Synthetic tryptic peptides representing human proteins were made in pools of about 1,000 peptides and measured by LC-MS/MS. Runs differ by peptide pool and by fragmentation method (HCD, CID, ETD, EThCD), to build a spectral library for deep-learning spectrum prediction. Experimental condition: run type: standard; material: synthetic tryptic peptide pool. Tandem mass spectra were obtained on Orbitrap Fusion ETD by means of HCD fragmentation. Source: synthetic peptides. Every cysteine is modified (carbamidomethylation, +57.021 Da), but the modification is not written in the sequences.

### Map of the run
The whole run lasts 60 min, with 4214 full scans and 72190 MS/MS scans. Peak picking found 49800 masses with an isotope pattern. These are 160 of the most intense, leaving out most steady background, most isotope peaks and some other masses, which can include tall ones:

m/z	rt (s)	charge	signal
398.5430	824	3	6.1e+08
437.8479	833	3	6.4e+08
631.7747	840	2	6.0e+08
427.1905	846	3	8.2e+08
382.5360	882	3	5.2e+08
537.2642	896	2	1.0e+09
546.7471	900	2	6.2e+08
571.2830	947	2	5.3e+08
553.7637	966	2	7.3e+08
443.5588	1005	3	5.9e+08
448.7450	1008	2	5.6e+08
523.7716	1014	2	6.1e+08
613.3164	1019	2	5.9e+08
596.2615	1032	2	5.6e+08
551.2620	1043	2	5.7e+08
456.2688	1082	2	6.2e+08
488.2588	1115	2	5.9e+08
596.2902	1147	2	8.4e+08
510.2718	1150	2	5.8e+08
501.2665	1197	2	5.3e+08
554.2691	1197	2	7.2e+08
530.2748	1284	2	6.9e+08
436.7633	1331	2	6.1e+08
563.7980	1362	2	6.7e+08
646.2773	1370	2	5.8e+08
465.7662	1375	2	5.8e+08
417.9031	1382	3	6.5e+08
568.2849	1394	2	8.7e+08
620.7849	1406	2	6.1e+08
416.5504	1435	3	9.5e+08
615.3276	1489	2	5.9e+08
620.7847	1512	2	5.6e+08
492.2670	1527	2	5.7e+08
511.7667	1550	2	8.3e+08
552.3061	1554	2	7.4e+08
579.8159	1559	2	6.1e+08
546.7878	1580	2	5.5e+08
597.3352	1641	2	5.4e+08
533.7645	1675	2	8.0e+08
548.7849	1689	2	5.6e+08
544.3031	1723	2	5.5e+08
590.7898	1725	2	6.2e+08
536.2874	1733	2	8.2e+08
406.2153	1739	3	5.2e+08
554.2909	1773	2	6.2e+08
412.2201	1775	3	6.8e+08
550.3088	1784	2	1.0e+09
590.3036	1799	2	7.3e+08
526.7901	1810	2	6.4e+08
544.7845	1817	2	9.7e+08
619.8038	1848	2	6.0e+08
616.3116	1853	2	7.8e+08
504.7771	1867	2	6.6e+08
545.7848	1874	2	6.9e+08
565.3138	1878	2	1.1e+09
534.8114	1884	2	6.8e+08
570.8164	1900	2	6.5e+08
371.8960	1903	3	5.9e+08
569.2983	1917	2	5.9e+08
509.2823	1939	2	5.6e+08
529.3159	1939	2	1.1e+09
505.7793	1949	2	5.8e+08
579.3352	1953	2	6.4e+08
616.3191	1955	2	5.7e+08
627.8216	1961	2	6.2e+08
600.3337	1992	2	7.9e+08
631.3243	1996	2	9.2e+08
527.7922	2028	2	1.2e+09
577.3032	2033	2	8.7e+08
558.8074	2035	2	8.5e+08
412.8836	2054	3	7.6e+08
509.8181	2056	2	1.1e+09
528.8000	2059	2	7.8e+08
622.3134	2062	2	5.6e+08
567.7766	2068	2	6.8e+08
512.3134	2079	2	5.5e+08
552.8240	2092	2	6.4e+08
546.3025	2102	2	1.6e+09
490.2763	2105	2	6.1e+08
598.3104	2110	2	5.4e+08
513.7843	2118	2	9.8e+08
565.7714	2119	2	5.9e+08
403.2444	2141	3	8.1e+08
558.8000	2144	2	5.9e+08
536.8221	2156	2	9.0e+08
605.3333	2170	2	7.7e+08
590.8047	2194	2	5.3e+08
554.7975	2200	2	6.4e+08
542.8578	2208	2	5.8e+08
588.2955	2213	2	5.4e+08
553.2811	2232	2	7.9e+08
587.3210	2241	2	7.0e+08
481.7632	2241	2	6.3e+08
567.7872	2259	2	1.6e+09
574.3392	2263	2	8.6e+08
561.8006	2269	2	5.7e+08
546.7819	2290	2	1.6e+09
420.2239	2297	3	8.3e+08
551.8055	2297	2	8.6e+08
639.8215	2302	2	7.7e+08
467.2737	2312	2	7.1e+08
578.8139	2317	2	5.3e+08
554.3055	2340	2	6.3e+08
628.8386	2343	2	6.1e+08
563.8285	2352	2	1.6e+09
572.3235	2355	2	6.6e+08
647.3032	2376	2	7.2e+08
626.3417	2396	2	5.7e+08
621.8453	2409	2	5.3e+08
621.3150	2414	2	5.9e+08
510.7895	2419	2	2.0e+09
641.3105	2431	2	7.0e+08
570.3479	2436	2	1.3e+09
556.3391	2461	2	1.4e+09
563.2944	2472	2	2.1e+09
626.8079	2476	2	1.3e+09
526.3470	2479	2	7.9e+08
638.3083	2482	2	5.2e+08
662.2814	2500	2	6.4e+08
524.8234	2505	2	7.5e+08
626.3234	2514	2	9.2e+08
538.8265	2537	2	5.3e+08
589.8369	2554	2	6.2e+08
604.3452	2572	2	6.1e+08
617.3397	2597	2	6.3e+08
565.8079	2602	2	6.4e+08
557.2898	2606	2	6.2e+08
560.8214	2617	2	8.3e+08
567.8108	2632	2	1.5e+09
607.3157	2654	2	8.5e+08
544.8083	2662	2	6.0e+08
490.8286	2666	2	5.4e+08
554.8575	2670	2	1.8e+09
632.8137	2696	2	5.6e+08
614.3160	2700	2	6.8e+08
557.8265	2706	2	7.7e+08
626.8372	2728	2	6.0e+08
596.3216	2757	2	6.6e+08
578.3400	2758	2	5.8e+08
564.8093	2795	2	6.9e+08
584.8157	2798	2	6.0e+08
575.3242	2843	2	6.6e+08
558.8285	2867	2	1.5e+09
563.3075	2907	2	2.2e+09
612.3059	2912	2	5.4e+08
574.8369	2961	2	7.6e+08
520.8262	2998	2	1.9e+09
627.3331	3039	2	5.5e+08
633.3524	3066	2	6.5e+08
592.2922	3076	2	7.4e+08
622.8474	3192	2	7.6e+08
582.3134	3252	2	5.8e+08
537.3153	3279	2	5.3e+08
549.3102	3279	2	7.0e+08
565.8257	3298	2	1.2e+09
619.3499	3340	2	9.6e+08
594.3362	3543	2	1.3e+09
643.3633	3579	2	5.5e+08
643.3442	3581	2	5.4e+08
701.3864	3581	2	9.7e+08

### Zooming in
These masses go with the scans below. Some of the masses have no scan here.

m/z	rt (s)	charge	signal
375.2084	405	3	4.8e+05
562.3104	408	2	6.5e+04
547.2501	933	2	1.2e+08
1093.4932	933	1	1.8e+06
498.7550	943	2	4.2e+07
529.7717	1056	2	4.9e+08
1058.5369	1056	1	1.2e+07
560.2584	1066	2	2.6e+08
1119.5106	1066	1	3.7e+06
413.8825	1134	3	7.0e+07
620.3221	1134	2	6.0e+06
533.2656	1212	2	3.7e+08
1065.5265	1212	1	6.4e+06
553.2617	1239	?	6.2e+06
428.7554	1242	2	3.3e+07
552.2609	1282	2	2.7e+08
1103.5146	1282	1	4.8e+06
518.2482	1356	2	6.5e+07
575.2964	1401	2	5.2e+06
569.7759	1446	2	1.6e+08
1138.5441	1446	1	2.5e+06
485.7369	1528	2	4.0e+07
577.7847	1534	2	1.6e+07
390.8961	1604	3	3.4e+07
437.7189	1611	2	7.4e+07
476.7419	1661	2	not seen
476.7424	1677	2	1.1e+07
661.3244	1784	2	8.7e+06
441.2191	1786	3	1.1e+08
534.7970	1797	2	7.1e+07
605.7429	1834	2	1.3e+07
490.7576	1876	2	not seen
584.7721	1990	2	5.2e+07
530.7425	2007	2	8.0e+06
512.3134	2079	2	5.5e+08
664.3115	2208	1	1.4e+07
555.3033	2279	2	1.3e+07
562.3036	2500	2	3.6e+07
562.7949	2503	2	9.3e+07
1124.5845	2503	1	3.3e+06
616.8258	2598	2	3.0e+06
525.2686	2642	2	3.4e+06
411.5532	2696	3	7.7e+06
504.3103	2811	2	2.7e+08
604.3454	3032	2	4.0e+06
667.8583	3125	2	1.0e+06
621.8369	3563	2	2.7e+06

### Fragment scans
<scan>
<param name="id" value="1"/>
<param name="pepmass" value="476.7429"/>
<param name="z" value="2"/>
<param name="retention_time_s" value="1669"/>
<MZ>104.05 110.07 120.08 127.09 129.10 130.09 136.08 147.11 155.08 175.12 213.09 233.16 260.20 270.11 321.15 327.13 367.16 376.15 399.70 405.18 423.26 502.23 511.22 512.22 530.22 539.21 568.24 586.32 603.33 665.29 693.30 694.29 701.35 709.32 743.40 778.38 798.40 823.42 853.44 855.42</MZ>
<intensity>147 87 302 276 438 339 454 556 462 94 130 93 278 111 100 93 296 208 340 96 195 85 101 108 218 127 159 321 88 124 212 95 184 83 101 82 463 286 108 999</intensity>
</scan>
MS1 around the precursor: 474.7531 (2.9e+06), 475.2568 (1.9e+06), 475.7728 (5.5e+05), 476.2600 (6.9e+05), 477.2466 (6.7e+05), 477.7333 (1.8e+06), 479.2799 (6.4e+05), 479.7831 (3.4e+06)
Marked peaks: 855.42 y7, 147.11 y1, 798.40 y6, 155.08 b2, 136.08 imm Y, 129.10 y1-H2O, 399.70 y6++, 130.09 y1-NH3, 586.32 y4, 367.16 b4, 260.20 y2, 127.09 a2, 530.22 b5, 376.15 internal PDY, 423.26 y3, 701.35 y5, 213.09 internal PD, 539.21 internal PDYY, 270.11 internal GPD, 512.22 b5-H2O, 327.13 internal YY, 502.23 a5
Suggested sequence: PGPDYYLK - 99%

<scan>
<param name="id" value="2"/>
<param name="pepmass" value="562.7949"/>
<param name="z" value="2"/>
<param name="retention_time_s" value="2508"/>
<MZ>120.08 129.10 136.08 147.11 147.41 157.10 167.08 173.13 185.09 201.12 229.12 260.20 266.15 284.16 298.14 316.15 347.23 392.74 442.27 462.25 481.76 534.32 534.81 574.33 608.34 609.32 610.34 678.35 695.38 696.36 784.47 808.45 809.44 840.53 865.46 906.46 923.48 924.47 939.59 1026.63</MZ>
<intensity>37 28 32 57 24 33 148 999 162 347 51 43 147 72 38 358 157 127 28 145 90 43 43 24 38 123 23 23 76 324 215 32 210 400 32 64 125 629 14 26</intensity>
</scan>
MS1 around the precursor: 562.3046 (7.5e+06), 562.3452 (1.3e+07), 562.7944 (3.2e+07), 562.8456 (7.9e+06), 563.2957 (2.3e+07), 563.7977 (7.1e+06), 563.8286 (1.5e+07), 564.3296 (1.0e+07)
Marked peaks: 173.13 a2, 924.47 y8, 316.15 b3, 201.12 b2, 696.36 y6, 809.44 y7, 347.23 y3, 462.25 y4, 609.32 y5, 906.46 y8-H2O, 147.11 y1, 229.12 internal LD, 260.20 y2, 298.14 b3-H2O, 120.08 imm F, 129.10 y1-H2O, 678.35 y6-H2O
Suggested sequence: SLDLSFN(deam)SLK - 99%

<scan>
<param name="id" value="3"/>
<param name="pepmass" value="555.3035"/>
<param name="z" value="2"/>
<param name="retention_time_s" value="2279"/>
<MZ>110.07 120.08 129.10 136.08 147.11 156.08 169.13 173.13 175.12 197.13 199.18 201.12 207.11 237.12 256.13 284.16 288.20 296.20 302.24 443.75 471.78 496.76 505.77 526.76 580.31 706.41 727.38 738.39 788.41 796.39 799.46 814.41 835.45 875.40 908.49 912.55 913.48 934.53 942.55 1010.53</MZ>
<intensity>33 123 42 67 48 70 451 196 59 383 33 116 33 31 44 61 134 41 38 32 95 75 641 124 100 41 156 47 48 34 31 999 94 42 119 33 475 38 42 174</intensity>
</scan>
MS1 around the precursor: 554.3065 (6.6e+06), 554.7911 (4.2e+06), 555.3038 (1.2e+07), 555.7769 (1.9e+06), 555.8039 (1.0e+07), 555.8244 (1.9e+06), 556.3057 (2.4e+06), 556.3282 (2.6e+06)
Marked peaks: 814.41 y6, 505.77 y8++, 913.48 y7, 169.13 a2, 197.13 b2, 1010.53 y8, 727.38 y5, 288.20 y2, 120.08 imm F, 580.31 y4, 496.76 y8-H2O++, 136.08 imm Y, 284.16 internal PVS, 175.12 y1, 296.20 b3, 796.39 y6-H2O
Suggested sequence: VPVSFYEIR - 99%

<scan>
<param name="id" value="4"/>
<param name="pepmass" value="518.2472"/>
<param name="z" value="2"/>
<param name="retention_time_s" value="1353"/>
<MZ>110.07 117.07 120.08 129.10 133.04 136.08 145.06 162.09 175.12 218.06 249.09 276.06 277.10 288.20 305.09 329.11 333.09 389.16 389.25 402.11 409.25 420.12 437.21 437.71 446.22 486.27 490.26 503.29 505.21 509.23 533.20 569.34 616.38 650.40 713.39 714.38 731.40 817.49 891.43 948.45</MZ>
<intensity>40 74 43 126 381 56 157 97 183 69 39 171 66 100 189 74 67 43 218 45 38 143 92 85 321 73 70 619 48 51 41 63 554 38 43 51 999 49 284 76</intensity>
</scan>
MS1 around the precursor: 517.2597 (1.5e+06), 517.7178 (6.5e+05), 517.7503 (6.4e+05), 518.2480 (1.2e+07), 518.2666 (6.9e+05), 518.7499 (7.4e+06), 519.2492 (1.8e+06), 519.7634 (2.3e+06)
Marked peaks: 731.40 y6, 503.29 y4, 616.38 y5, 133.04 imm C(cam), 446.22 y7++, 891.43 y7, 389.25 y3, 305.09 b3, 175.12 y1, 276.06 internal CD, 145.06 b2, 420.12 b4, 288.20 y2, 437.21 y7-H2O++, 437.71 y7-NH3++, 117.07 a2, 486.27 y4-NH3, 277.10 a3, 714.38 y6-NH3, 505.21 a5, 402.11 b4-H2O, 713.39 y6-H2O, 533.20 b5
Suggested sequence: GSCDLNTLR - 99%

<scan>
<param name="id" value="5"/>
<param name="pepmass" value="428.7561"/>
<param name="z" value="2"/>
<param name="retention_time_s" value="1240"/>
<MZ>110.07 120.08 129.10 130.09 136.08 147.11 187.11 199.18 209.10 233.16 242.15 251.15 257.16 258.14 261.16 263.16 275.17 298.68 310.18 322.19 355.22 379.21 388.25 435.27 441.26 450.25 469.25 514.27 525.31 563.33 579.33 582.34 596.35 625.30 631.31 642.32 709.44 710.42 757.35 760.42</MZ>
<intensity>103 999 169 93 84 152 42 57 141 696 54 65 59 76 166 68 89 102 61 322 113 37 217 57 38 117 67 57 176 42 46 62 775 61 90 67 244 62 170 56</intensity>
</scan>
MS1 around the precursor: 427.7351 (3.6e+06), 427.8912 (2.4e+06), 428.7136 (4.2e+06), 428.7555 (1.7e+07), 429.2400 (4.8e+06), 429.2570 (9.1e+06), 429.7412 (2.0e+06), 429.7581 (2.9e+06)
Marked peaks: 120.08 imm F, 596.35 y5, 233.16 a2, 322.19 internal LAH, 709.44 y6, 388.25 y3, 525.31 y4, 129.10 y1-H2O, 261.16 b2, 147.11 y1, 209.10 internal AH, 450.25 internal AHIQ, 355.22 y6++, 110.07 imm H, 298.68 y5++, 130.09 y1-NH3, 275.17 y2, 258.14 y2-NH3, 263.16 y4++, 469.25 b4, 251.15 internal HI, 582.34 b5, 257.16 y2-H2O, 435.27 internal LAHI, 242.15 internal IQ, 579.33 y5-NH3, 441.26 a4, 379.21 internal HIQ
Suggested sequence: FLAHIQK - 99%

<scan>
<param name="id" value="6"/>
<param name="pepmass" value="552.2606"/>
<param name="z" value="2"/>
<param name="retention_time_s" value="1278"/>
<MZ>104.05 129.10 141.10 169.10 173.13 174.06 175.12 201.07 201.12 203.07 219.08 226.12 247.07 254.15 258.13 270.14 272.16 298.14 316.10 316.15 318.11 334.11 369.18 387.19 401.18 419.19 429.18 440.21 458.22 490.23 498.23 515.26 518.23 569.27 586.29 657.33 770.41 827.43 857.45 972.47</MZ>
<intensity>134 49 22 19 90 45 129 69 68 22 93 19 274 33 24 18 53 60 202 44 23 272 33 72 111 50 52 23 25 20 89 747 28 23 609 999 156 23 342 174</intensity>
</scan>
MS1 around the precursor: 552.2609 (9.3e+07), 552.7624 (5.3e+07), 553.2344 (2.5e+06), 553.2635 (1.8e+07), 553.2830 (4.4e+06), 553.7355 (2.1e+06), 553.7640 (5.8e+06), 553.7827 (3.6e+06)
Marked peaks: 657.33 y6, 515.26 y4, 586.29 y5, 857.45 y8, 247.07 b2, 334.11 b3, 316.10 b3-H2O, 972.47 y9, 770.41 y7, 104.05 imm M, 175.12 y1, 219.08 a2, 173.13 internal SL-CO, 498.23 y4-NH3, 387.19 internal DSLA, 201.12 internal SL, 298.14 internal DSL-H2O, 272.16 internal SLA, 429.18 b4-H2O, 316.15 internal DSL, 254.15 internal SLA-H2O, 518.23 b5, 569.27 y5-NH3, 203.07 internal DS, 141.10 internal AP-CO, 490.23 a5, 226.12 internal PQ, 169.10 internal AP
Suggested sequence: MDSLAAPQDR - 99%

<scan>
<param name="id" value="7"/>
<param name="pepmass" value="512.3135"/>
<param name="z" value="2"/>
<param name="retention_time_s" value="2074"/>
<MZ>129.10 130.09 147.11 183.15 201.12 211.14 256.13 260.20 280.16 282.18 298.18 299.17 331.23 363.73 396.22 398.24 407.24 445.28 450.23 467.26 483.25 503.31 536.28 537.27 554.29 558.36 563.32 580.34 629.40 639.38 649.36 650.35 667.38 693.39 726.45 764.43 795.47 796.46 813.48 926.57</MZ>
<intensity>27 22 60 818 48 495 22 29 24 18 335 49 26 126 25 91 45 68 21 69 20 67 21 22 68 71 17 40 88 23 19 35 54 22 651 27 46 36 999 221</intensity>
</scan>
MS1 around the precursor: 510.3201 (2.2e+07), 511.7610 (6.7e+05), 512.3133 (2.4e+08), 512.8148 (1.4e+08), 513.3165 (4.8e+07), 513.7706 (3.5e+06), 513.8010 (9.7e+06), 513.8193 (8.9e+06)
Marked peaks: 813.48 y8, 183.15 a2, 726.45 y7, 211.14 b2, 298.18 b3, 926.57 y9, 363.73 y7++, 398.24 y8-H2O++, 629.40 y6, 558.36 y5, 467.26 internal PALNA, 445.28 y4, 503.31 p-H2O++, 147.11 y1, 299.17 internal ALN, 201.12 internal LS, 795.47 y8-H2O, 407.24 y8++, 580.34 internal PALNAL, 796.46 y8-NH3, 260.20 y2, 764.43 b8, 129.10 y1-H2O, 331.23 y3, 396.22 internal PALN, 280.16 b3-H2O, 256.13 internal SPA, 693.39 b7, 130.09 y1-NH3, 282.18 internal PAL
Suggested sequence: PLSPALNALK - 99%

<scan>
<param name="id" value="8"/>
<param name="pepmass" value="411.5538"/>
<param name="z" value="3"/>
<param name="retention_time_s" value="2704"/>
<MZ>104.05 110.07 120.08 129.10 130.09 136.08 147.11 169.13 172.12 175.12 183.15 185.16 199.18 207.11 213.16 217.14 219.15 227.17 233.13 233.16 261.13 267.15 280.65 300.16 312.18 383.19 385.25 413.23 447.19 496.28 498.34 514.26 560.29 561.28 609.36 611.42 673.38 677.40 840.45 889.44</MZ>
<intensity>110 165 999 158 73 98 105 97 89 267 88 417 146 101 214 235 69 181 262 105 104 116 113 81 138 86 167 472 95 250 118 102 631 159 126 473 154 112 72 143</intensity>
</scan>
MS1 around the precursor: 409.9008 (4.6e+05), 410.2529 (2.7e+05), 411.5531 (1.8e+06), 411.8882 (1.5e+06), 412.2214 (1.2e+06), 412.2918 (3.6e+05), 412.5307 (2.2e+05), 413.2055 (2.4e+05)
Marked peaks: 120.08 imm F, 413.23 y3, 175.12 y1, 233.13 a2, 496.28 b5-CH4SO, 227.17 internal LL, 110.07 imm H, 673.38 b6, 199.18 internal LL-CO, 312.18 y2, 609.36 b6-CH4SO, 280.65 y4++, 104.05 imm M, 261.13 b2, 207.11 y3++, 447.19 b4, 383.19 b4-CH4SO, 300.16 internal LAD
Suggested sequence: M(ox)LADLLFTHR - 99%

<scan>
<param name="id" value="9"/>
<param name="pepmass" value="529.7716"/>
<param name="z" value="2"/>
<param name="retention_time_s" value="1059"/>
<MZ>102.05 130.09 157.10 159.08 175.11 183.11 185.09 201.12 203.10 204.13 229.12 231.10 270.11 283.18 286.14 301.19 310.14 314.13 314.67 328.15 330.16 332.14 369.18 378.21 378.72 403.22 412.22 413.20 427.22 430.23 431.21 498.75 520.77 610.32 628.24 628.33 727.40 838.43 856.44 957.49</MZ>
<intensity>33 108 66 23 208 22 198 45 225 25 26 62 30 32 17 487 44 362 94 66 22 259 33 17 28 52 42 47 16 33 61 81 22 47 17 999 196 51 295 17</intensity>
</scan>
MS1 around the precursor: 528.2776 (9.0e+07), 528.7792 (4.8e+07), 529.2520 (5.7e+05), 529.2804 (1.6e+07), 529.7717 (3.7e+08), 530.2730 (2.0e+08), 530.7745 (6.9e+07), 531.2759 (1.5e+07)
Marked peaks: 628.33 y6, 301.19 y3, 314.13 b3-H2O, 856.44 y8, 332.14 b3, 203.10 b2, 175.11 a2, 185.09 b2-H2O, 727.40 y7, 130.09 y1-NH3, 314.67 y6++, 328.15 internal PTE, 231.10 internal TE, 431.21 b4, 403.22 a4, 838.43 y8-H2O, 413.20 b4-H2O, 610.32 y6-H2O, 201.12 internal EV-CO, 310.14 internal PTE-H2O, 412.22 y4-H2O, 102.05 imm E, 430.23 y4, 283.18 y3-H2O, 229.12 internal EV, 204.13 y2, 520.77 p-H2O++, 330.16 internal TEV, 957.49 y9, 427.22 internal TEVP
Suggested sequence: TTEVPTEPGK - 99%

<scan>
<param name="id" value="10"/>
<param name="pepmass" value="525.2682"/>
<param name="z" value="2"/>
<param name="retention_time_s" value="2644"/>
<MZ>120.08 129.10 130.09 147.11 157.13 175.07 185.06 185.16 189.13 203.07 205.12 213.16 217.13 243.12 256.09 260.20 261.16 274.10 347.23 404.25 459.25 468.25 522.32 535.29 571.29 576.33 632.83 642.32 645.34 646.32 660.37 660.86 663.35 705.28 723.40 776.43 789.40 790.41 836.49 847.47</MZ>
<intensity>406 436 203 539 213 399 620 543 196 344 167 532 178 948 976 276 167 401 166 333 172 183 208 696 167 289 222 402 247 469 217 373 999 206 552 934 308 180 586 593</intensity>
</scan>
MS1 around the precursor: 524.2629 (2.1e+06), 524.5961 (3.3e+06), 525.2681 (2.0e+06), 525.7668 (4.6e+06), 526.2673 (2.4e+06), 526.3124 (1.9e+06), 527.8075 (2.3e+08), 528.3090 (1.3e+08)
Marked peaks: 663.35 y6, 256.09 b3-H2O, 776.43 y7, 535.29 y5, 185.06 b2-H2O, 847.47 y8, 147.11 y1, 646.32 y6-NH3, 129.10 y1-H2O, 274.10 b3, 175.07 a2, 203.07 b2, 404.25 y4, 260.20 y2, 645.34 y6-H2O, 130.09 y1-NH3, 347.23 y3
Suggested sequence: DSALQMGSIK - 99%

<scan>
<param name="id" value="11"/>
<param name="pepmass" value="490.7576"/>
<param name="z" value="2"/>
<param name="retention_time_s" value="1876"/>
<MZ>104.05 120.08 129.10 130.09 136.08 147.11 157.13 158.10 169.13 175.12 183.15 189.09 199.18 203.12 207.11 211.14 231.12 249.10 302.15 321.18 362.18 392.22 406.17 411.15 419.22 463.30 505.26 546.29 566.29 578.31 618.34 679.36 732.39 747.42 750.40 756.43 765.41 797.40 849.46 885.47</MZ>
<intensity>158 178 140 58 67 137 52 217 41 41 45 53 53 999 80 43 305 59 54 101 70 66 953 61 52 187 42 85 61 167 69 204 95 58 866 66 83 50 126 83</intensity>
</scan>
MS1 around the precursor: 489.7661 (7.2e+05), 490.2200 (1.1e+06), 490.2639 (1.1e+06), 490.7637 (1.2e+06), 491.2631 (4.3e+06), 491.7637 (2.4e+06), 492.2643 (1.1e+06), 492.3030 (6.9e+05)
Marked peaks: 203.12 a2, 750.40 y8, 231.12 b2, 679.36 y7, 578.31 y6, 104.05 imm M, 129.10 y1-H2O, 147.11 y1, 849.46 y9, 321.18 y3, 732.39 y8-H2O, 130.09 y1-NH3, 302.15 b3
Suggested sequence: MVATGSLSSK - 99%

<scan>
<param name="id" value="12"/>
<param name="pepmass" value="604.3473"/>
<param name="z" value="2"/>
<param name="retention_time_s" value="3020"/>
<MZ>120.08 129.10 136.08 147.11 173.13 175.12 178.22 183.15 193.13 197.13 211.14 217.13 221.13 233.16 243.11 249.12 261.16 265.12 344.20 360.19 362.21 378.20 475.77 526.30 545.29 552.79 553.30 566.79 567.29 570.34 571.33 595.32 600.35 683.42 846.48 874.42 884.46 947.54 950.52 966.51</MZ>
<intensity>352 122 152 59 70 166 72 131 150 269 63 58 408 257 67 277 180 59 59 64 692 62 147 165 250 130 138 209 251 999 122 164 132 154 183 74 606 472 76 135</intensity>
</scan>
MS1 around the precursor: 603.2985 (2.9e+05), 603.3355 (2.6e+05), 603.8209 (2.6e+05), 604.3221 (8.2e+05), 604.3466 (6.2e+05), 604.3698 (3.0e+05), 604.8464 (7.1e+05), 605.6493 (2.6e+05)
Marked peaks: no assignments
Suggested sequence: unidentified

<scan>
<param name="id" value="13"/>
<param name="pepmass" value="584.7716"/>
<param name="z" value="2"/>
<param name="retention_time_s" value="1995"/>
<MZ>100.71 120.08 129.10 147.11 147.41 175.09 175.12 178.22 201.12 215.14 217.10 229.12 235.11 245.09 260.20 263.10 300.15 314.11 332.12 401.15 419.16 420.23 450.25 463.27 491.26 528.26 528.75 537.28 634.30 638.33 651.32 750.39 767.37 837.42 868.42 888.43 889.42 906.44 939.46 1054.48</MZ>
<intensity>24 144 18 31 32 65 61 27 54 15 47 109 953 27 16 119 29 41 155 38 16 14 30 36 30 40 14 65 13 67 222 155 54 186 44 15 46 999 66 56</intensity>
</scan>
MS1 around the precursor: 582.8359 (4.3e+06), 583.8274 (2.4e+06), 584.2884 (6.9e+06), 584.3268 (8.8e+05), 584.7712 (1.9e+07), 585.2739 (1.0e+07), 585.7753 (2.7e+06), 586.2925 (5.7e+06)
Marked peaks: no assignments
Suggested sequence: not identified

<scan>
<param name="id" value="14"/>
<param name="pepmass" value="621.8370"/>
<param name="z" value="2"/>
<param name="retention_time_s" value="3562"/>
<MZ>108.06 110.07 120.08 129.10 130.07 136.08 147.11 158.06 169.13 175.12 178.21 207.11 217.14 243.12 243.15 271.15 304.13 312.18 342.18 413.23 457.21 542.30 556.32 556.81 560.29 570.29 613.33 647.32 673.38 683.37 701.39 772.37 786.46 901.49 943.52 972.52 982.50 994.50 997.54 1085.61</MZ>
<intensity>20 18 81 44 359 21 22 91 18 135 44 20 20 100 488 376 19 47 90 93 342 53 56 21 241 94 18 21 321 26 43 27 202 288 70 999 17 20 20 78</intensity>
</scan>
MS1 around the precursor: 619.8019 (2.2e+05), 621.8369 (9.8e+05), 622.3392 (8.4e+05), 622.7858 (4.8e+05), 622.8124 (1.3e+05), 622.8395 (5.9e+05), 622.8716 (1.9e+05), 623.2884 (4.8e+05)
Against scan 8, the neutral mass is about 10.02 Da heavier. The peaks in common include that scan's y1, y2 and y3. Shifted by that mass: scan 8's b2 to 271.15, b4 to 457.21.
Marked peaks: 972.52 y8, 243.15 a2, 271.15 b2, 130.07 a1, 457.21 b4, 673.38 y5, 901.49 y7, 560.29 y4, 786.46 y6, 175.12 y1, 570.29 b5, 413.23 y3, 158.06 b1, 342.18 b3, 120.08 imm F, 1085.61 y9, 542.30 a5, 312.18 y2, 683.37 b6, 613.33 p-NH3++, 110.07 imm H
Suggested sequence: (+26)-MLADLLFTHR - 85%; none of these - 15%

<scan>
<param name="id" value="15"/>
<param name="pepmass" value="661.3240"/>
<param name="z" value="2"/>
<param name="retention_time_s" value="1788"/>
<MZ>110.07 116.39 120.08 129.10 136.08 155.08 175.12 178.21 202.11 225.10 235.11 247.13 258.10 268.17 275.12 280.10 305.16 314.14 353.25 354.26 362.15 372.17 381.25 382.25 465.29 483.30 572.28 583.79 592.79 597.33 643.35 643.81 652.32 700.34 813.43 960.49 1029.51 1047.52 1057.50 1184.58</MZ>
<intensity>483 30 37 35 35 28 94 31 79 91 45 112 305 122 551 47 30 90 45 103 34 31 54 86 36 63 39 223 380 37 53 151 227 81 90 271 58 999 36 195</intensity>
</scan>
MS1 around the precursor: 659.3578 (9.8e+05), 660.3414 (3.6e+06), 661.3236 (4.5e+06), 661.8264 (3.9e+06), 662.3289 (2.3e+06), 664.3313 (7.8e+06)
Marked peaks: 1047.52 y8, 275.12 b2, 110.07 imm H, 592.79 y9++, 960.49 y7, 652.32 p-H2O++, 583.79 y9-H2O++, 1184.58 y9, 247.13 a2, 175.12 y1, 225.10 internal HS, 813.43 y6, 700.34 y5, 1029.51 y8-H2O, 235.11 internal SF, 572.28 y4, 120.08 imm F, 136.08 imm Y, 362.15 b3, 372.17 internal HSF, 305.16 y2-NH3
Suggested sequence: HHSFLQYSFR - 99%

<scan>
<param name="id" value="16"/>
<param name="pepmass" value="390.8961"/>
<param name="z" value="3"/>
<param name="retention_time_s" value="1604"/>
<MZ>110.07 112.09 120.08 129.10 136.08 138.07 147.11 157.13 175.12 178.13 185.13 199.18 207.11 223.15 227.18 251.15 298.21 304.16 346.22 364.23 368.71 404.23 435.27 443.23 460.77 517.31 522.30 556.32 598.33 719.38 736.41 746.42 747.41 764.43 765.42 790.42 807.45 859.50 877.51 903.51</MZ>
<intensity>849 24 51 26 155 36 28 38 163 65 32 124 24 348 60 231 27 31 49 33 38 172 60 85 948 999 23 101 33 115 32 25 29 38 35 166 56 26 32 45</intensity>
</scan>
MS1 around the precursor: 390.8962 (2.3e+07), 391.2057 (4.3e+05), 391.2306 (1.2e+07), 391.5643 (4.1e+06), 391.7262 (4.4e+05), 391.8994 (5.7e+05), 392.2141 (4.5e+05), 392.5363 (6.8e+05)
Marked peaks: 517.31 y8++, 460.77 y7++, 110.07 imm H, 223.15 a2, 251.15 b2, 404.23 y6++, 790.42 y6-NH3, 175.12 y1, 136.08 imm Y, 199.18 internal LL-CO, 719.38 y5-NH3, 556.32 y4-NH3, 443.23 y3-NH3, 435.27 b4, 227.18 internal LL, 807.45 y6, 346.22 b3-H2O, 903.51 y7-NH3, 368.71 y5++, 157.13 internal LA-CO, 598.33 b5, 364.23 b3, 185.13 internal LA, 736.41 y5, 304.16 y2, 298.21 internal LLA, 112.09 imm R-NH3
Suggested sequence: HLLAYLRER - 99%

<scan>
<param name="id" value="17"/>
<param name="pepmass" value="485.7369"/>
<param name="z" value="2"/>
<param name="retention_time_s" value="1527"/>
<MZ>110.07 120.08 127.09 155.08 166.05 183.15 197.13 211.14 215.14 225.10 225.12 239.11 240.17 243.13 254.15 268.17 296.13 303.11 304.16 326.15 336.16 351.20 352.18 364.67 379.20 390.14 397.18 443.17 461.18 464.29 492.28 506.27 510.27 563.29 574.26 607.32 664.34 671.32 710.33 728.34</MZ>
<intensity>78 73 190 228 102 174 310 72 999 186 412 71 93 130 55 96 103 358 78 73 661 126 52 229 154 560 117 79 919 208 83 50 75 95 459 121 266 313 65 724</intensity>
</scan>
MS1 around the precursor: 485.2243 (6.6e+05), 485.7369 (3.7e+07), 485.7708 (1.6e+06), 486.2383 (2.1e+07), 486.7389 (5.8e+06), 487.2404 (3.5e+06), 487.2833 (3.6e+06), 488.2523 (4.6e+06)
Marked peaks: 215.14 a2, 461.18 y4, 728.34 y7, 336.16 y6++, 390.14 y3, 574.26 y5, 225.12 b2-H2O, 303.11 y2, 671.32 y6, 664.34 y7-CH4SO, 364.67 y7++, 155.08 internal GP, 127.09 internal GP-CO, 225.10 internal SH, 183.15 internal PL-CO, 379.20 b4-H2O, 243.13 b2, 607.32 y6-CH4SO, 397.18 y4-CH4SO, 296.13 internal ASH, 166.05 y1, 268.17 internal LGP, 492.28 b5-H2O, 443.17 y4-H2O, 110.07 imm H, 304.16 y6-CH4SO++, 510.27 y5-CH4SO, 326.15 y3-CH4SO, 211.14 internal PL, 239.11 y2-CH4SO, 710.33 y7-H2O, 506.27 internal PLASH
Suggested sequence: ELGPLASHM(ox) - 99%

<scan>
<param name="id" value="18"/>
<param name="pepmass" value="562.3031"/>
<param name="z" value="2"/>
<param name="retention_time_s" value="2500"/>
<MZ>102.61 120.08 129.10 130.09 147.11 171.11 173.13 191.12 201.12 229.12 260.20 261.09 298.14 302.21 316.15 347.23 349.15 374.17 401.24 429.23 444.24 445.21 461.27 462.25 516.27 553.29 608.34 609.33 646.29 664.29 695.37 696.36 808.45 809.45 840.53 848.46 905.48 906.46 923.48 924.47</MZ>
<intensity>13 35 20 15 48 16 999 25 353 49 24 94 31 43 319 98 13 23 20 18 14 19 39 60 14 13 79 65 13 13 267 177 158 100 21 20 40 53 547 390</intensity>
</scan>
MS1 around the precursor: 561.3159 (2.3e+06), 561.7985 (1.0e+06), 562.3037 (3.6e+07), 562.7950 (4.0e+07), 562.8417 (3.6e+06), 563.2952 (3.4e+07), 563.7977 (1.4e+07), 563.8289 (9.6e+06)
Against scan 2, this peptide measures about 0.98 Da lighter. Recurring here: that scan's b2, b3, y1, y2 and y3. Shifted by that mass: scan 2's y4 to 461.27, y5 to 608.34, y6 to 695.37, y7 to 808.45, y8 to 923.48.
Marked peaks: 173.13 a2, 923.48 y8, 924.47 y8 M+1, 201.12 b2, 316.15 b3, 695.37 y6, 808.45 y7, 809.45 y7 M+1, 347.23 y3, 608.34 y5, 906.46 y8-NH3, 229.12 internal LD, 147.11 y1, 905.48 y8-H2O, 461.27 y4, 120.08 imm F, 298.14 b3-H2O, 260.20 y2, 129.10 y1-H2O, 401.24 a4, 429.23 b4, 130.09 y1-NH3, 444.24 y4-NH3, 516.27 b5, 349.15 internal SFN
Suggested sequence: SLDLSFNSLK - 99%

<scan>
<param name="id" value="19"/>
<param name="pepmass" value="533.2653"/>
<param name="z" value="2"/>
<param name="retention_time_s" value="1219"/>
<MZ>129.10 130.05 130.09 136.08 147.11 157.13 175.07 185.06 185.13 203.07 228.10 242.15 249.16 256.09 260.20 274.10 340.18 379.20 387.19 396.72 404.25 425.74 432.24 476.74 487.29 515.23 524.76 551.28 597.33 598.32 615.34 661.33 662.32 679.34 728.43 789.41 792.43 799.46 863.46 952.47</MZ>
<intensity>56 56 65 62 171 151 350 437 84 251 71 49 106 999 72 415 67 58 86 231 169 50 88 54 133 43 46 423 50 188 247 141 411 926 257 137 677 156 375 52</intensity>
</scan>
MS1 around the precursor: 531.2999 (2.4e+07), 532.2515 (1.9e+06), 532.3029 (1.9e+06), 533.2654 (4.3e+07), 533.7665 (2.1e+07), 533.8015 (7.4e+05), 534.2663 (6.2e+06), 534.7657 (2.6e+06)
Compared with scan 10, this peptide measures about 15.99 Da heavier. Shared peaks include scan 10's b2, b3, y1, y2 and y4. Moved by the same mass: scan 10's y5 to 551.28, y6 to 679.34, y7 to 792.43, y8 to 863.46.
Marked peaks: 256.09 b3-H2O, 679.34 y6, 792.43 y7, 185.06 b2-H2O, 551.28 y5, 274.10 b3, 662.32 y6-NH3, 863.46 y8, 175.07 a2, 728.43 y7-CH4SO, 203.07 b2, 615.34 y6-CH4SO, 396.72 y7++, 147.11 y1, 404.25 y4, 799.46 y8-CH4SO, 157.13 internal AL-CO, 661.33 y6-H2O, 487.29 y5-CH4SO, 432.24 y8++, 387.19 b4, 185.13 internal AL, 260.20 y2, 340.18 y6++, 130.09 y1-NH3, 129.10 y1-H2O, 242.15 internal LQ
Suggested sequence: DSALQM(ox)GSIK - 99%

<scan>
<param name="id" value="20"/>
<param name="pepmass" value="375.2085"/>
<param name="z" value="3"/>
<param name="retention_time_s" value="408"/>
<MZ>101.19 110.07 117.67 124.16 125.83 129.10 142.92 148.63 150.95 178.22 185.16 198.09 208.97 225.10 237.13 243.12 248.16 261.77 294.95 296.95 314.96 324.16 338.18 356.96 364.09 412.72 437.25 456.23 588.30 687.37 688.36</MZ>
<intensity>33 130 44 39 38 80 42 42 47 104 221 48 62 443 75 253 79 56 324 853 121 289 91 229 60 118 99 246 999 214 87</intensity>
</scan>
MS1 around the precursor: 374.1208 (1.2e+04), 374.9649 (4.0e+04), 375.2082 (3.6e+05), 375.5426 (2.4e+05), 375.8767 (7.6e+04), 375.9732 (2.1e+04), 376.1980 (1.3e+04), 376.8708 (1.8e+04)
Marked peaks: 588.30 y5, 324.16 internal SHV, 456.23 y8++, 185.16 a2, 687.37 y6, 110.07 imm H, 412.72 y7++, 437.25 b4, 338.18 internal ISH, 688.36 y6 M+1, 129.10 y1-H2O, 248.16 y2
Suggested sequence: VISHVPENTK - 99%

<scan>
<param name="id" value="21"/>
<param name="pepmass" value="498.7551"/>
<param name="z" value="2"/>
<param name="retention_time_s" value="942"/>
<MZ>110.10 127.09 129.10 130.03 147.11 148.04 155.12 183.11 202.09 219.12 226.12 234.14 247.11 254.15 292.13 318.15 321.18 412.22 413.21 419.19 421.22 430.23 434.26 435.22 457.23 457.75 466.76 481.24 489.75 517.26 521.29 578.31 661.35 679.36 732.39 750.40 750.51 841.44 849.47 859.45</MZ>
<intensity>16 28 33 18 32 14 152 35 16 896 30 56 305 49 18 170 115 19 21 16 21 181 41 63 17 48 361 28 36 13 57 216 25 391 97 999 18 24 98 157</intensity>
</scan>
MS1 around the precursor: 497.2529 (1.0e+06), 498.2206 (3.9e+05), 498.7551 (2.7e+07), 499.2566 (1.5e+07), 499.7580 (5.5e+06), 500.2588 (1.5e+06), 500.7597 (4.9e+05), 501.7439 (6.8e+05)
Compared with scan 11, this peptide measures about 16.00 Da heavier. Shared peaks include scan 11's y1, y3, y6, y7, y8 and y9. Moved by the same mass: scan 11's b2 to 247.11, b3 to 318.15.
Marked peaks: 750.40 y8, 219.12 a2, 679.36 y7, 466.76 p-CH4SO++, 247.11 b2, 578.31 y6, 318.15 b3, 321.18 y3, 849.47 y9, 732.39 y8-H2O, 521.29 y5, 234.14 y2, 254.15 b3-CH4SO, 434.26 y4, 489.75 p-H2O++, 183.11 b2-CH4SO, 129.10 y1-H2O, 147.11 y1, 661.35 y7-H2O, 412.22 b5-CH4SO, 419.19 b4
Suggested sequence: M(ox)VATGSLSSK - 99%

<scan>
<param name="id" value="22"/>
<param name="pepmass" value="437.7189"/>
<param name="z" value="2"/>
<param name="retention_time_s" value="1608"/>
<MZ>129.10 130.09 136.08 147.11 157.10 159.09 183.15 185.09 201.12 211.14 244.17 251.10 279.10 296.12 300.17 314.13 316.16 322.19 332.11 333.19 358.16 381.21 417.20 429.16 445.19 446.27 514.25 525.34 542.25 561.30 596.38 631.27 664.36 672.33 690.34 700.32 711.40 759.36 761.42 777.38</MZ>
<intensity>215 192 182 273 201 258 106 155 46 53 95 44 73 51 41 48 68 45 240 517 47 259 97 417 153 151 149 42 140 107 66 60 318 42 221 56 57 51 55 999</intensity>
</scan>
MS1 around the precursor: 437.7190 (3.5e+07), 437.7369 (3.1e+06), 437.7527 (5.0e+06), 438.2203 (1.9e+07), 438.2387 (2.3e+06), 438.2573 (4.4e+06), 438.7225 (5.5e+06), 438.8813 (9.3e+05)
Marked peaks: 777.38 y6, 333.19 y2, 429.16 b4, 147.11 y1, 159.09 imm W, 332.11 internal SED, 690.34 y5, 129.10 y1-H2O, 157.10 a2, 130.09 y1-NH3, 185.09 b2, 445.19 internal SEDI, 446.27 y3, 514.25 a5, 542.25 b5, 561.30 y4, 316.16 y2-NH3, 296.12 b3-H2O, 759.36 y6-H2O, 314.13 b3, 358.16 internal EDI, 672.33 y5-H2O, 300.17 internal IW
Suggested sequence: PSEDIWK - 99%

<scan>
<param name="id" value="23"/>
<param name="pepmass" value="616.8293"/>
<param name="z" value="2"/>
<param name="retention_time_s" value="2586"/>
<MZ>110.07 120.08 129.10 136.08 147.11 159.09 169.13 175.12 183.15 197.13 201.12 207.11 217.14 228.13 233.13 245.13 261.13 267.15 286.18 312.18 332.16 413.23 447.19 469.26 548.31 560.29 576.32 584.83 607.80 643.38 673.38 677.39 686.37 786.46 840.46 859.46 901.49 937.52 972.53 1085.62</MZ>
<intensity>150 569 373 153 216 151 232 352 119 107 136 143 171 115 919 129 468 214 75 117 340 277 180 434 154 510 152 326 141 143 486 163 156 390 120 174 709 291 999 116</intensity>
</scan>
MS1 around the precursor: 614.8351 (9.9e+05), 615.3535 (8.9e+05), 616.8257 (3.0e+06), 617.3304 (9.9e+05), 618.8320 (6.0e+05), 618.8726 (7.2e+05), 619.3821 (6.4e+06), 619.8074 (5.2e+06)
The same neutral mass as scan 8, in a different charge state, but 2 min earlier. The peaks in common include that scan's b2, b4, y1, y2 and y3.
Marked peaks: 972.53 y8, 233.13 a2, 901.49 y7, 120.08 imm F, 261.13 b2, 786.46 y6, 175.12 y1, 332.16 b3, 584.83 p-CH4SO++, 413.23 y3, 447.19 b4, 110.07 imm H, 312.18 y2, 1085.62 y9, 197.13 b2-CH4SO
Suggested sequence: M(ox)LADLLFTHR - 99%

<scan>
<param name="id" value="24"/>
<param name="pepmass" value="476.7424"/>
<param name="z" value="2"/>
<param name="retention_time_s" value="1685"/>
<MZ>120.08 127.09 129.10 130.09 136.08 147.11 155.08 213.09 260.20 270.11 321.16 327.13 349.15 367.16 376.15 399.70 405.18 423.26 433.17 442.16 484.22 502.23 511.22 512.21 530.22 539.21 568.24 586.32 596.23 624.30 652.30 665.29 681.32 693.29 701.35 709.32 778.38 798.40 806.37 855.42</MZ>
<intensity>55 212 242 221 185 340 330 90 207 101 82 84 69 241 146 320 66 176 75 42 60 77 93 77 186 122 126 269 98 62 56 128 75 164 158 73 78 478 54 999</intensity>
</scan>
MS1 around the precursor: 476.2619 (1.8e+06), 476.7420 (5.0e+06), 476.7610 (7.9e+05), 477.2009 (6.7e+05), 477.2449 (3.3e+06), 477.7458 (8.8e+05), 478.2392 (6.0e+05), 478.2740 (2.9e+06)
Same precursor as scan 1 and at about the same time. Recurring here: that scan's y1, y2, y3, y4, y5, y6, y6++ and y7.
Marked peaks: 855.42 y7, 798.40 y6, 147.11 y1, 155.08 b2, 399.70 y6++, 586.32 y4, 129.10 y1-H2O, 367.16 b4, 130.09 y1-NH3, 127.09 a2, 260.20 y2, 530.22 b5, 136.08 imm Y, 423.26 y3, 693.29 b6, 701.35 y5, 376.15 internal PDY, 665.29 a6, 539.21 internal PDYY, 270.11 internal GPD, 213.09 internal PD, 327.13 internal YY, 778.38 a7, 512.21 b5-H2O, 502.23 a5, 433.17 internal GPDY, 349.15 b4-H2O, 652.30 internal PDYYL, 806.37 b7, 442.16 internal DYY
Suggested sequence: PGPDYYLK - 99%

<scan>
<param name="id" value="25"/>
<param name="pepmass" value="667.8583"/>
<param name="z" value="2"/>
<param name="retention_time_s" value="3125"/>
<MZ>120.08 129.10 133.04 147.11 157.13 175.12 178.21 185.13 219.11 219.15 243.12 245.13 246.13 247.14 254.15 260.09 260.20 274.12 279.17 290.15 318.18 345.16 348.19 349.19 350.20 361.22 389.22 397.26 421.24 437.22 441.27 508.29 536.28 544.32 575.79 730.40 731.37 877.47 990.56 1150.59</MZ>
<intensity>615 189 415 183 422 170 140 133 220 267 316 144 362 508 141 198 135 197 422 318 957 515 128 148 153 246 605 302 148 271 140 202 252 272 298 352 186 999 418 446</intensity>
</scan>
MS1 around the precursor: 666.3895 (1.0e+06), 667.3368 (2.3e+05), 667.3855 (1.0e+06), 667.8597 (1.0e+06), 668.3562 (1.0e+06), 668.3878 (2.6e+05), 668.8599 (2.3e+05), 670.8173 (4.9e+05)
Marked peaks: 877.47 y6, 120.08 imm F, 345.16 b3, 1150.59 y8, 157.13 a2, 990.56 y7, 133.04 imm C(cam), 246.13 internal LC-CO, 730.40 y5, 397.26 y3, 575.79 y8++, 544.32 y4, 274.12 internal LC, 129.10 y1-H2O, 147.11 y1, 260.20 y2, 185.13 b2
Suggested sequence: ALCIFWFHLK - 99%

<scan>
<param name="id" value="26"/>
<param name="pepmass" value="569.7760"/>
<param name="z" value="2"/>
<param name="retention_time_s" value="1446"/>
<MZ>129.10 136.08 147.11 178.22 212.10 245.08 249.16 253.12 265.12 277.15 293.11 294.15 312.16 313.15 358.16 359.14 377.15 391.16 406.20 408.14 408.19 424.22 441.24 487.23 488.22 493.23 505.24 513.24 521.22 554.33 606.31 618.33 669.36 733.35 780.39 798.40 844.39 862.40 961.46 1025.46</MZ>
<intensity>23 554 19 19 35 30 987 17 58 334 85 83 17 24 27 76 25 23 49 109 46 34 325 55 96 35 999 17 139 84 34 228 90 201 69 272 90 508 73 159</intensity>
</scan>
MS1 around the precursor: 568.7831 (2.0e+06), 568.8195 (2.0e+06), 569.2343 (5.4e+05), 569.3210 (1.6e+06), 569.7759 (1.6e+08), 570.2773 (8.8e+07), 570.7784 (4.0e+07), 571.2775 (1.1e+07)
Marked peaks: 505.24 y4, 249.16 a2, 136.08 imm Y, 862.40 y7, 277.15 b2, 441.24 y4-CH4SO, 798.40 y7-CH4SO, 618.33 y5, 733.35 y6, 1025.46 y8, 521.22 b4, 408.14 internal YED, 488.22 y4-NH3, 844.39 y7-H2O, 669.36 y6-CH4SO, 293.11 internal YE, 554.33 y5-CH4SO, 294.15 y2, 359.14 internal PNM(ox), 961.46 y8-CH4SO, 265.12 internal YE-CO, 487.23 y4-H2O, 406.20 b3, 408.19 y3, 212.10 internal PN, 493.23 a4, 245.08 internal ED, 358.16 internal EDI, 391.16 y3-NH3, 129.10 y1-H2O, 147.11 y1, 513.24 y8++, 253.12 y4++
Suggested sequence: LYEDIPNM(ox)K - 99%

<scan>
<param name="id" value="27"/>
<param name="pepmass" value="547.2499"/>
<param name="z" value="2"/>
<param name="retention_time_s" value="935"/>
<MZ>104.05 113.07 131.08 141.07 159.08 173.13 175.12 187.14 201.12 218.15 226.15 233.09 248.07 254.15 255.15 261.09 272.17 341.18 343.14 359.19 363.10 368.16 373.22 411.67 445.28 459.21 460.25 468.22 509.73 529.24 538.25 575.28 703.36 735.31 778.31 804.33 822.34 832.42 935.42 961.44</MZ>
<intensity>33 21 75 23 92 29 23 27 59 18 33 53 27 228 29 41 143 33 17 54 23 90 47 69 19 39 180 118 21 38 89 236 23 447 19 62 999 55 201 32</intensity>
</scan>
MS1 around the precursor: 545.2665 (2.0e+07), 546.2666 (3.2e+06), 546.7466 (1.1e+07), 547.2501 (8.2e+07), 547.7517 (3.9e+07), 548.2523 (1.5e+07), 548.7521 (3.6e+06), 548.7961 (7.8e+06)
Marked peaks: 735.31 y6, 575.28 y5, 254.15 b3-H2O, 935.42 y8, 460.25 y4, 272.17 y2, 468.22 y8++, 159.08 b2, 368.16 y6++, 538.25 p-H2O++, 131.08 a2, 411.67 y7++, 201.12 internal LS, 359.19 b4, 373.22 y3, 459.21 y8-H2O++, 341.18 b4-H2O, 173.13 internal LS-CO, 255.15 y2-NH3, 248.07 internal SC, 141.07 b2-H2O, 363.10 internal SCD, 175.12 y1, 509.73 y9-H2O++
Suggested sequence: GTLSCDSTPR - 99%

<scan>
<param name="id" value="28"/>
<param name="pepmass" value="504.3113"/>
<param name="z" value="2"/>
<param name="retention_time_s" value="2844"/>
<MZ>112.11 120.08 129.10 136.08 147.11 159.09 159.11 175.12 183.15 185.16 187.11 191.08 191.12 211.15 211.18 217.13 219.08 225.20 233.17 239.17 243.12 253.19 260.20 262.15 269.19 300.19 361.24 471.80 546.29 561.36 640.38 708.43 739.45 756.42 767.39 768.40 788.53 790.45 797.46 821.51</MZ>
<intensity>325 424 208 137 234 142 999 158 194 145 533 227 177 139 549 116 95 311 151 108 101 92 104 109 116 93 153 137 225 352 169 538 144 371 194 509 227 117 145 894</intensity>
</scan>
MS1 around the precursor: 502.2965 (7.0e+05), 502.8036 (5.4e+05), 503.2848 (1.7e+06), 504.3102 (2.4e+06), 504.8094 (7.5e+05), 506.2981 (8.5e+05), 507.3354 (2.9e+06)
Marked peaks: no assignments
Suggested sequence: none found

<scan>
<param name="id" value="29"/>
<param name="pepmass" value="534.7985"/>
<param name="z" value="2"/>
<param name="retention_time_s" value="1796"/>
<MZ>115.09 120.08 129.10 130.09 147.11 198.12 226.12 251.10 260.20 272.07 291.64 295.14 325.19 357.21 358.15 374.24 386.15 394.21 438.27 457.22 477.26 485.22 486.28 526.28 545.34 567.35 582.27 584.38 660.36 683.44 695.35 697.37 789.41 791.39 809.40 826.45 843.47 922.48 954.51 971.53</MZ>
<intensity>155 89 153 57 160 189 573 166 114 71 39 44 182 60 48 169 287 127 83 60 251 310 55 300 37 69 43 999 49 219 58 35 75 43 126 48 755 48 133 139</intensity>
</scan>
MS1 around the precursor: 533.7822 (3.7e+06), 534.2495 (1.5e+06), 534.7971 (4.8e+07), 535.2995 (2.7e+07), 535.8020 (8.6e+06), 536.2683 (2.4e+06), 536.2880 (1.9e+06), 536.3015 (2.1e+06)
Marked peaks: 584.38 y5, 843.47 y7, 226.12 b2, 485.22 b4, 526.28 p-NH3++, 386.15 b3, 683.44 y6, 198.12 a2, 325.19 internal PIN, 374.24 y3, 147.11 y1, 129.10 y1-H2O, 971.53 y8, 954.51 y8-NH3, 809.40 b7, 260.20 y2, 438.27 internal PINL, 567.35 y5-NH3, 457.22 a4, 357.21 y3-NH3, 695.35 b6, 130.09 y1-NH3, 922.48 b8, 826.45 y7-NH3, 358.15 a3, 791.39 b7-H2O, 582.27 b5
Suggested sequence: PQCVPINLK - 99%

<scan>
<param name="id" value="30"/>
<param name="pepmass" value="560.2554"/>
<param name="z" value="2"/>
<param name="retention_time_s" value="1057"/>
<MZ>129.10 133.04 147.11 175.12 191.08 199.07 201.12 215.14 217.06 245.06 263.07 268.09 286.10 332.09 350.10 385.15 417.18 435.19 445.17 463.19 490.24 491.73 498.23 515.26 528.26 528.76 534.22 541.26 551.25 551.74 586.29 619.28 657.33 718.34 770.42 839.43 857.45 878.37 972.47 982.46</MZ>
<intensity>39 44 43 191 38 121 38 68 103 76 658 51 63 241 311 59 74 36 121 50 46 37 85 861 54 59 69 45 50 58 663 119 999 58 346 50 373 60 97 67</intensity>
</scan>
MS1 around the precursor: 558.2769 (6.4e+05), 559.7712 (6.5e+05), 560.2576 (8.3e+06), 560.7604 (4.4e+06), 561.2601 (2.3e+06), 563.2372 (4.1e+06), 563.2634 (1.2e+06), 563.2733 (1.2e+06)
Against scan 6, this peptide measures about 15.99 Da heavier. The peaks in common include that scan's y1, y4, y5, y6, y7, y8 and y9. Moved by the same mass: that scan's b2 to 263.07, b3 to 350.10, b5 to 534.22.
Marked peaks: 657.33 y6, 515.26 y4, 586.29 y5, 263.07 b2, 857.45 y8, 770.42 y7, 350.10 b3, 332.09 b3-H2O, 175.12 y1, 199.07 b2-CH4SO, 445.17 b4-H2O, 972.47 y9, 498.23 y4-NH3, 245.06 b2-H2O, 534.22 b5, 286.10 b3-CH4SO, 528.76 p-CH4SO++ M+1, 551.74 p-NH3++, 528.26 p-CH4SO++, 839.43 y8-H2O, 463.19 b4, 541.26 b6-CH4SO, 201.12 internal SL, 435.19 a4
Suggested sequence: M(ox)DSLAAPQDR - 90%

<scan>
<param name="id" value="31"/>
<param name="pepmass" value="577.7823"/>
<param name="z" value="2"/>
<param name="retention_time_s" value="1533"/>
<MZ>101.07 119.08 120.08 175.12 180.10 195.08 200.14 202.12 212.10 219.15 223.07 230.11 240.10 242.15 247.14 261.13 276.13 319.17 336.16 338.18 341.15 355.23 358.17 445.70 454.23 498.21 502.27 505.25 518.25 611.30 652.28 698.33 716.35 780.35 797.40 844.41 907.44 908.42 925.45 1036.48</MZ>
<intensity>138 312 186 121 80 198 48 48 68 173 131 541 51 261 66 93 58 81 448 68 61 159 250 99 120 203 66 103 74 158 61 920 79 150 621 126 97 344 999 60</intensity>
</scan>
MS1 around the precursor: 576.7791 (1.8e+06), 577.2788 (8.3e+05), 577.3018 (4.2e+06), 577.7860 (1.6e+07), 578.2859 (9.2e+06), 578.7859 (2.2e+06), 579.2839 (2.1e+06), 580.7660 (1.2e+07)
Marked peaks: 925.45 y7, 698.33 y5, 797.40 y6, 230.11 b2, 908.42 y7-NH3, 358.17 b3, 498.21 y3, 611.30 y4, 101.07 imm Q, 175.12 y1, 454.23 y7-H2O++, 907.44 y7-H2O, 518.25 y8-H2O++, 212.10 b2-H2O, 338.18 y2, 341.15 b3-NH3, 1036.48 y8-NH3, 202.12 a2
Suggested sequence: TQQVSLCYR - 99%

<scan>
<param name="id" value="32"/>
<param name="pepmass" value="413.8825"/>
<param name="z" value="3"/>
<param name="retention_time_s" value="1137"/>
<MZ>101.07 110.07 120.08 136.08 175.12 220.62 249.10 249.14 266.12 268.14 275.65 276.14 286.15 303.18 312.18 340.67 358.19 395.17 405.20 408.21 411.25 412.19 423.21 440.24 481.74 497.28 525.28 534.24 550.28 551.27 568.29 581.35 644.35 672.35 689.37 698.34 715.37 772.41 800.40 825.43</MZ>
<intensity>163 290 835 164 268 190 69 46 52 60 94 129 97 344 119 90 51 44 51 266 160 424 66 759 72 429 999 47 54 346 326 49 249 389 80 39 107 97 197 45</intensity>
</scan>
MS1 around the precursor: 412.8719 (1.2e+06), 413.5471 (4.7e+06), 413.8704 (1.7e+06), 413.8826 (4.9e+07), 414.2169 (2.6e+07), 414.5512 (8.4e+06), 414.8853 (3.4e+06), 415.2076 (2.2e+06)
Marked peaks: 525.28 b5, 120.08 imm F, 440.24 y3, 497.28 a5, 412.19 b4, 672.35 b6, 551.27 y4-NH3, 303.18 y2, 568.29 y4, 110.07 imm H, 175.12 y1, 408.21 p-NH3+++, 644.35 a6, 800.40 b7, 220.62 y3++, 101.07 imm Q, 276.14 y4-NH3++, 715.37 y5, 286.15 y2-NH3, 772.41 a7, 423.21 y3-NH3, 268.14 b2, 550.28 y4-H2O, 266.12 internal QH, 358.19 y5++, 395.17 b4-NH3, 698.34 y5-NH3
Suggested sequence: (pyro)-QRSGLFQHQR - 99%

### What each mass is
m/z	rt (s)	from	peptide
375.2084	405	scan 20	VISHVPENTK
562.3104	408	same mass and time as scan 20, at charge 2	VISHVPENTK
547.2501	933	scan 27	GTLSCDSTPR
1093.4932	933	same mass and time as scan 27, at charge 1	GTLSCDSTPR
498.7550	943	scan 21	M(ox)VATGSLSSK
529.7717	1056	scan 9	TTEVPTEPGK
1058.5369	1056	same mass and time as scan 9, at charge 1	TTEVPTEPGK
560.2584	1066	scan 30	M(ox)DSLAAPQDR
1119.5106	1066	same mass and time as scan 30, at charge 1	M(ox)DSLAAPQDR
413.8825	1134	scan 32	(pyro)-QRSGLFQHQR
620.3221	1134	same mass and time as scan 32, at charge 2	(pyro)-QRSGLFQHQR
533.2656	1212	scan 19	DSALQM(ox)GSIK
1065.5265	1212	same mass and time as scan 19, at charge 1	DSALQM(ox)GSIK
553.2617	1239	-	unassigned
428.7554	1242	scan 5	FLAHIQK
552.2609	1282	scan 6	MDSLAAPQDR
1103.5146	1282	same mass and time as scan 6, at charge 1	MDSLAAPQDR
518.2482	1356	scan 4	GSCDLNTLR
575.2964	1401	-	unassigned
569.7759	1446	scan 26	LYEDIPNM(ox)K
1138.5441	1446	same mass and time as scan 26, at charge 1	LYEDIPNM(ox)K
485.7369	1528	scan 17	ELGPLASHM(ox)
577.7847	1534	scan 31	TQQVSLCYR
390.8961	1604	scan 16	HLLAYLRER
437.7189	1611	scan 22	PSEDIWK
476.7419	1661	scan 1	PGPDYYLK
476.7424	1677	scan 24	PGPDYYLK
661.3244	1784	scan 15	HHSFLQYSFR
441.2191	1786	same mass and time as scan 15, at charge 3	HHSFLQYSFR
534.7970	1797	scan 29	PQCVPINLK
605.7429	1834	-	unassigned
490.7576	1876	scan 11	MVATGSLSSK
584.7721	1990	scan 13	unassigned
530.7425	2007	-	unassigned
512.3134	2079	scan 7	PLSPALNALK
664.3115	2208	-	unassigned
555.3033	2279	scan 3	VPVSFYEIR
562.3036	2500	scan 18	SLDLSFNSLK
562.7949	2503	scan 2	SLDLSFN(deam)SLK
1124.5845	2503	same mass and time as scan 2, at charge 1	SLDLSFN(deam)SLK
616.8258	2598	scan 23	M(ox)LADLLFTHR
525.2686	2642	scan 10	DSALQMGSIK
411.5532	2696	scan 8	M(ox)LADLLFTHR
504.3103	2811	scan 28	unassigned
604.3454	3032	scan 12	unassigned
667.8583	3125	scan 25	ALCIFWFHLK
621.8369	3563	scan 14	(+26)-MLADLLFTHR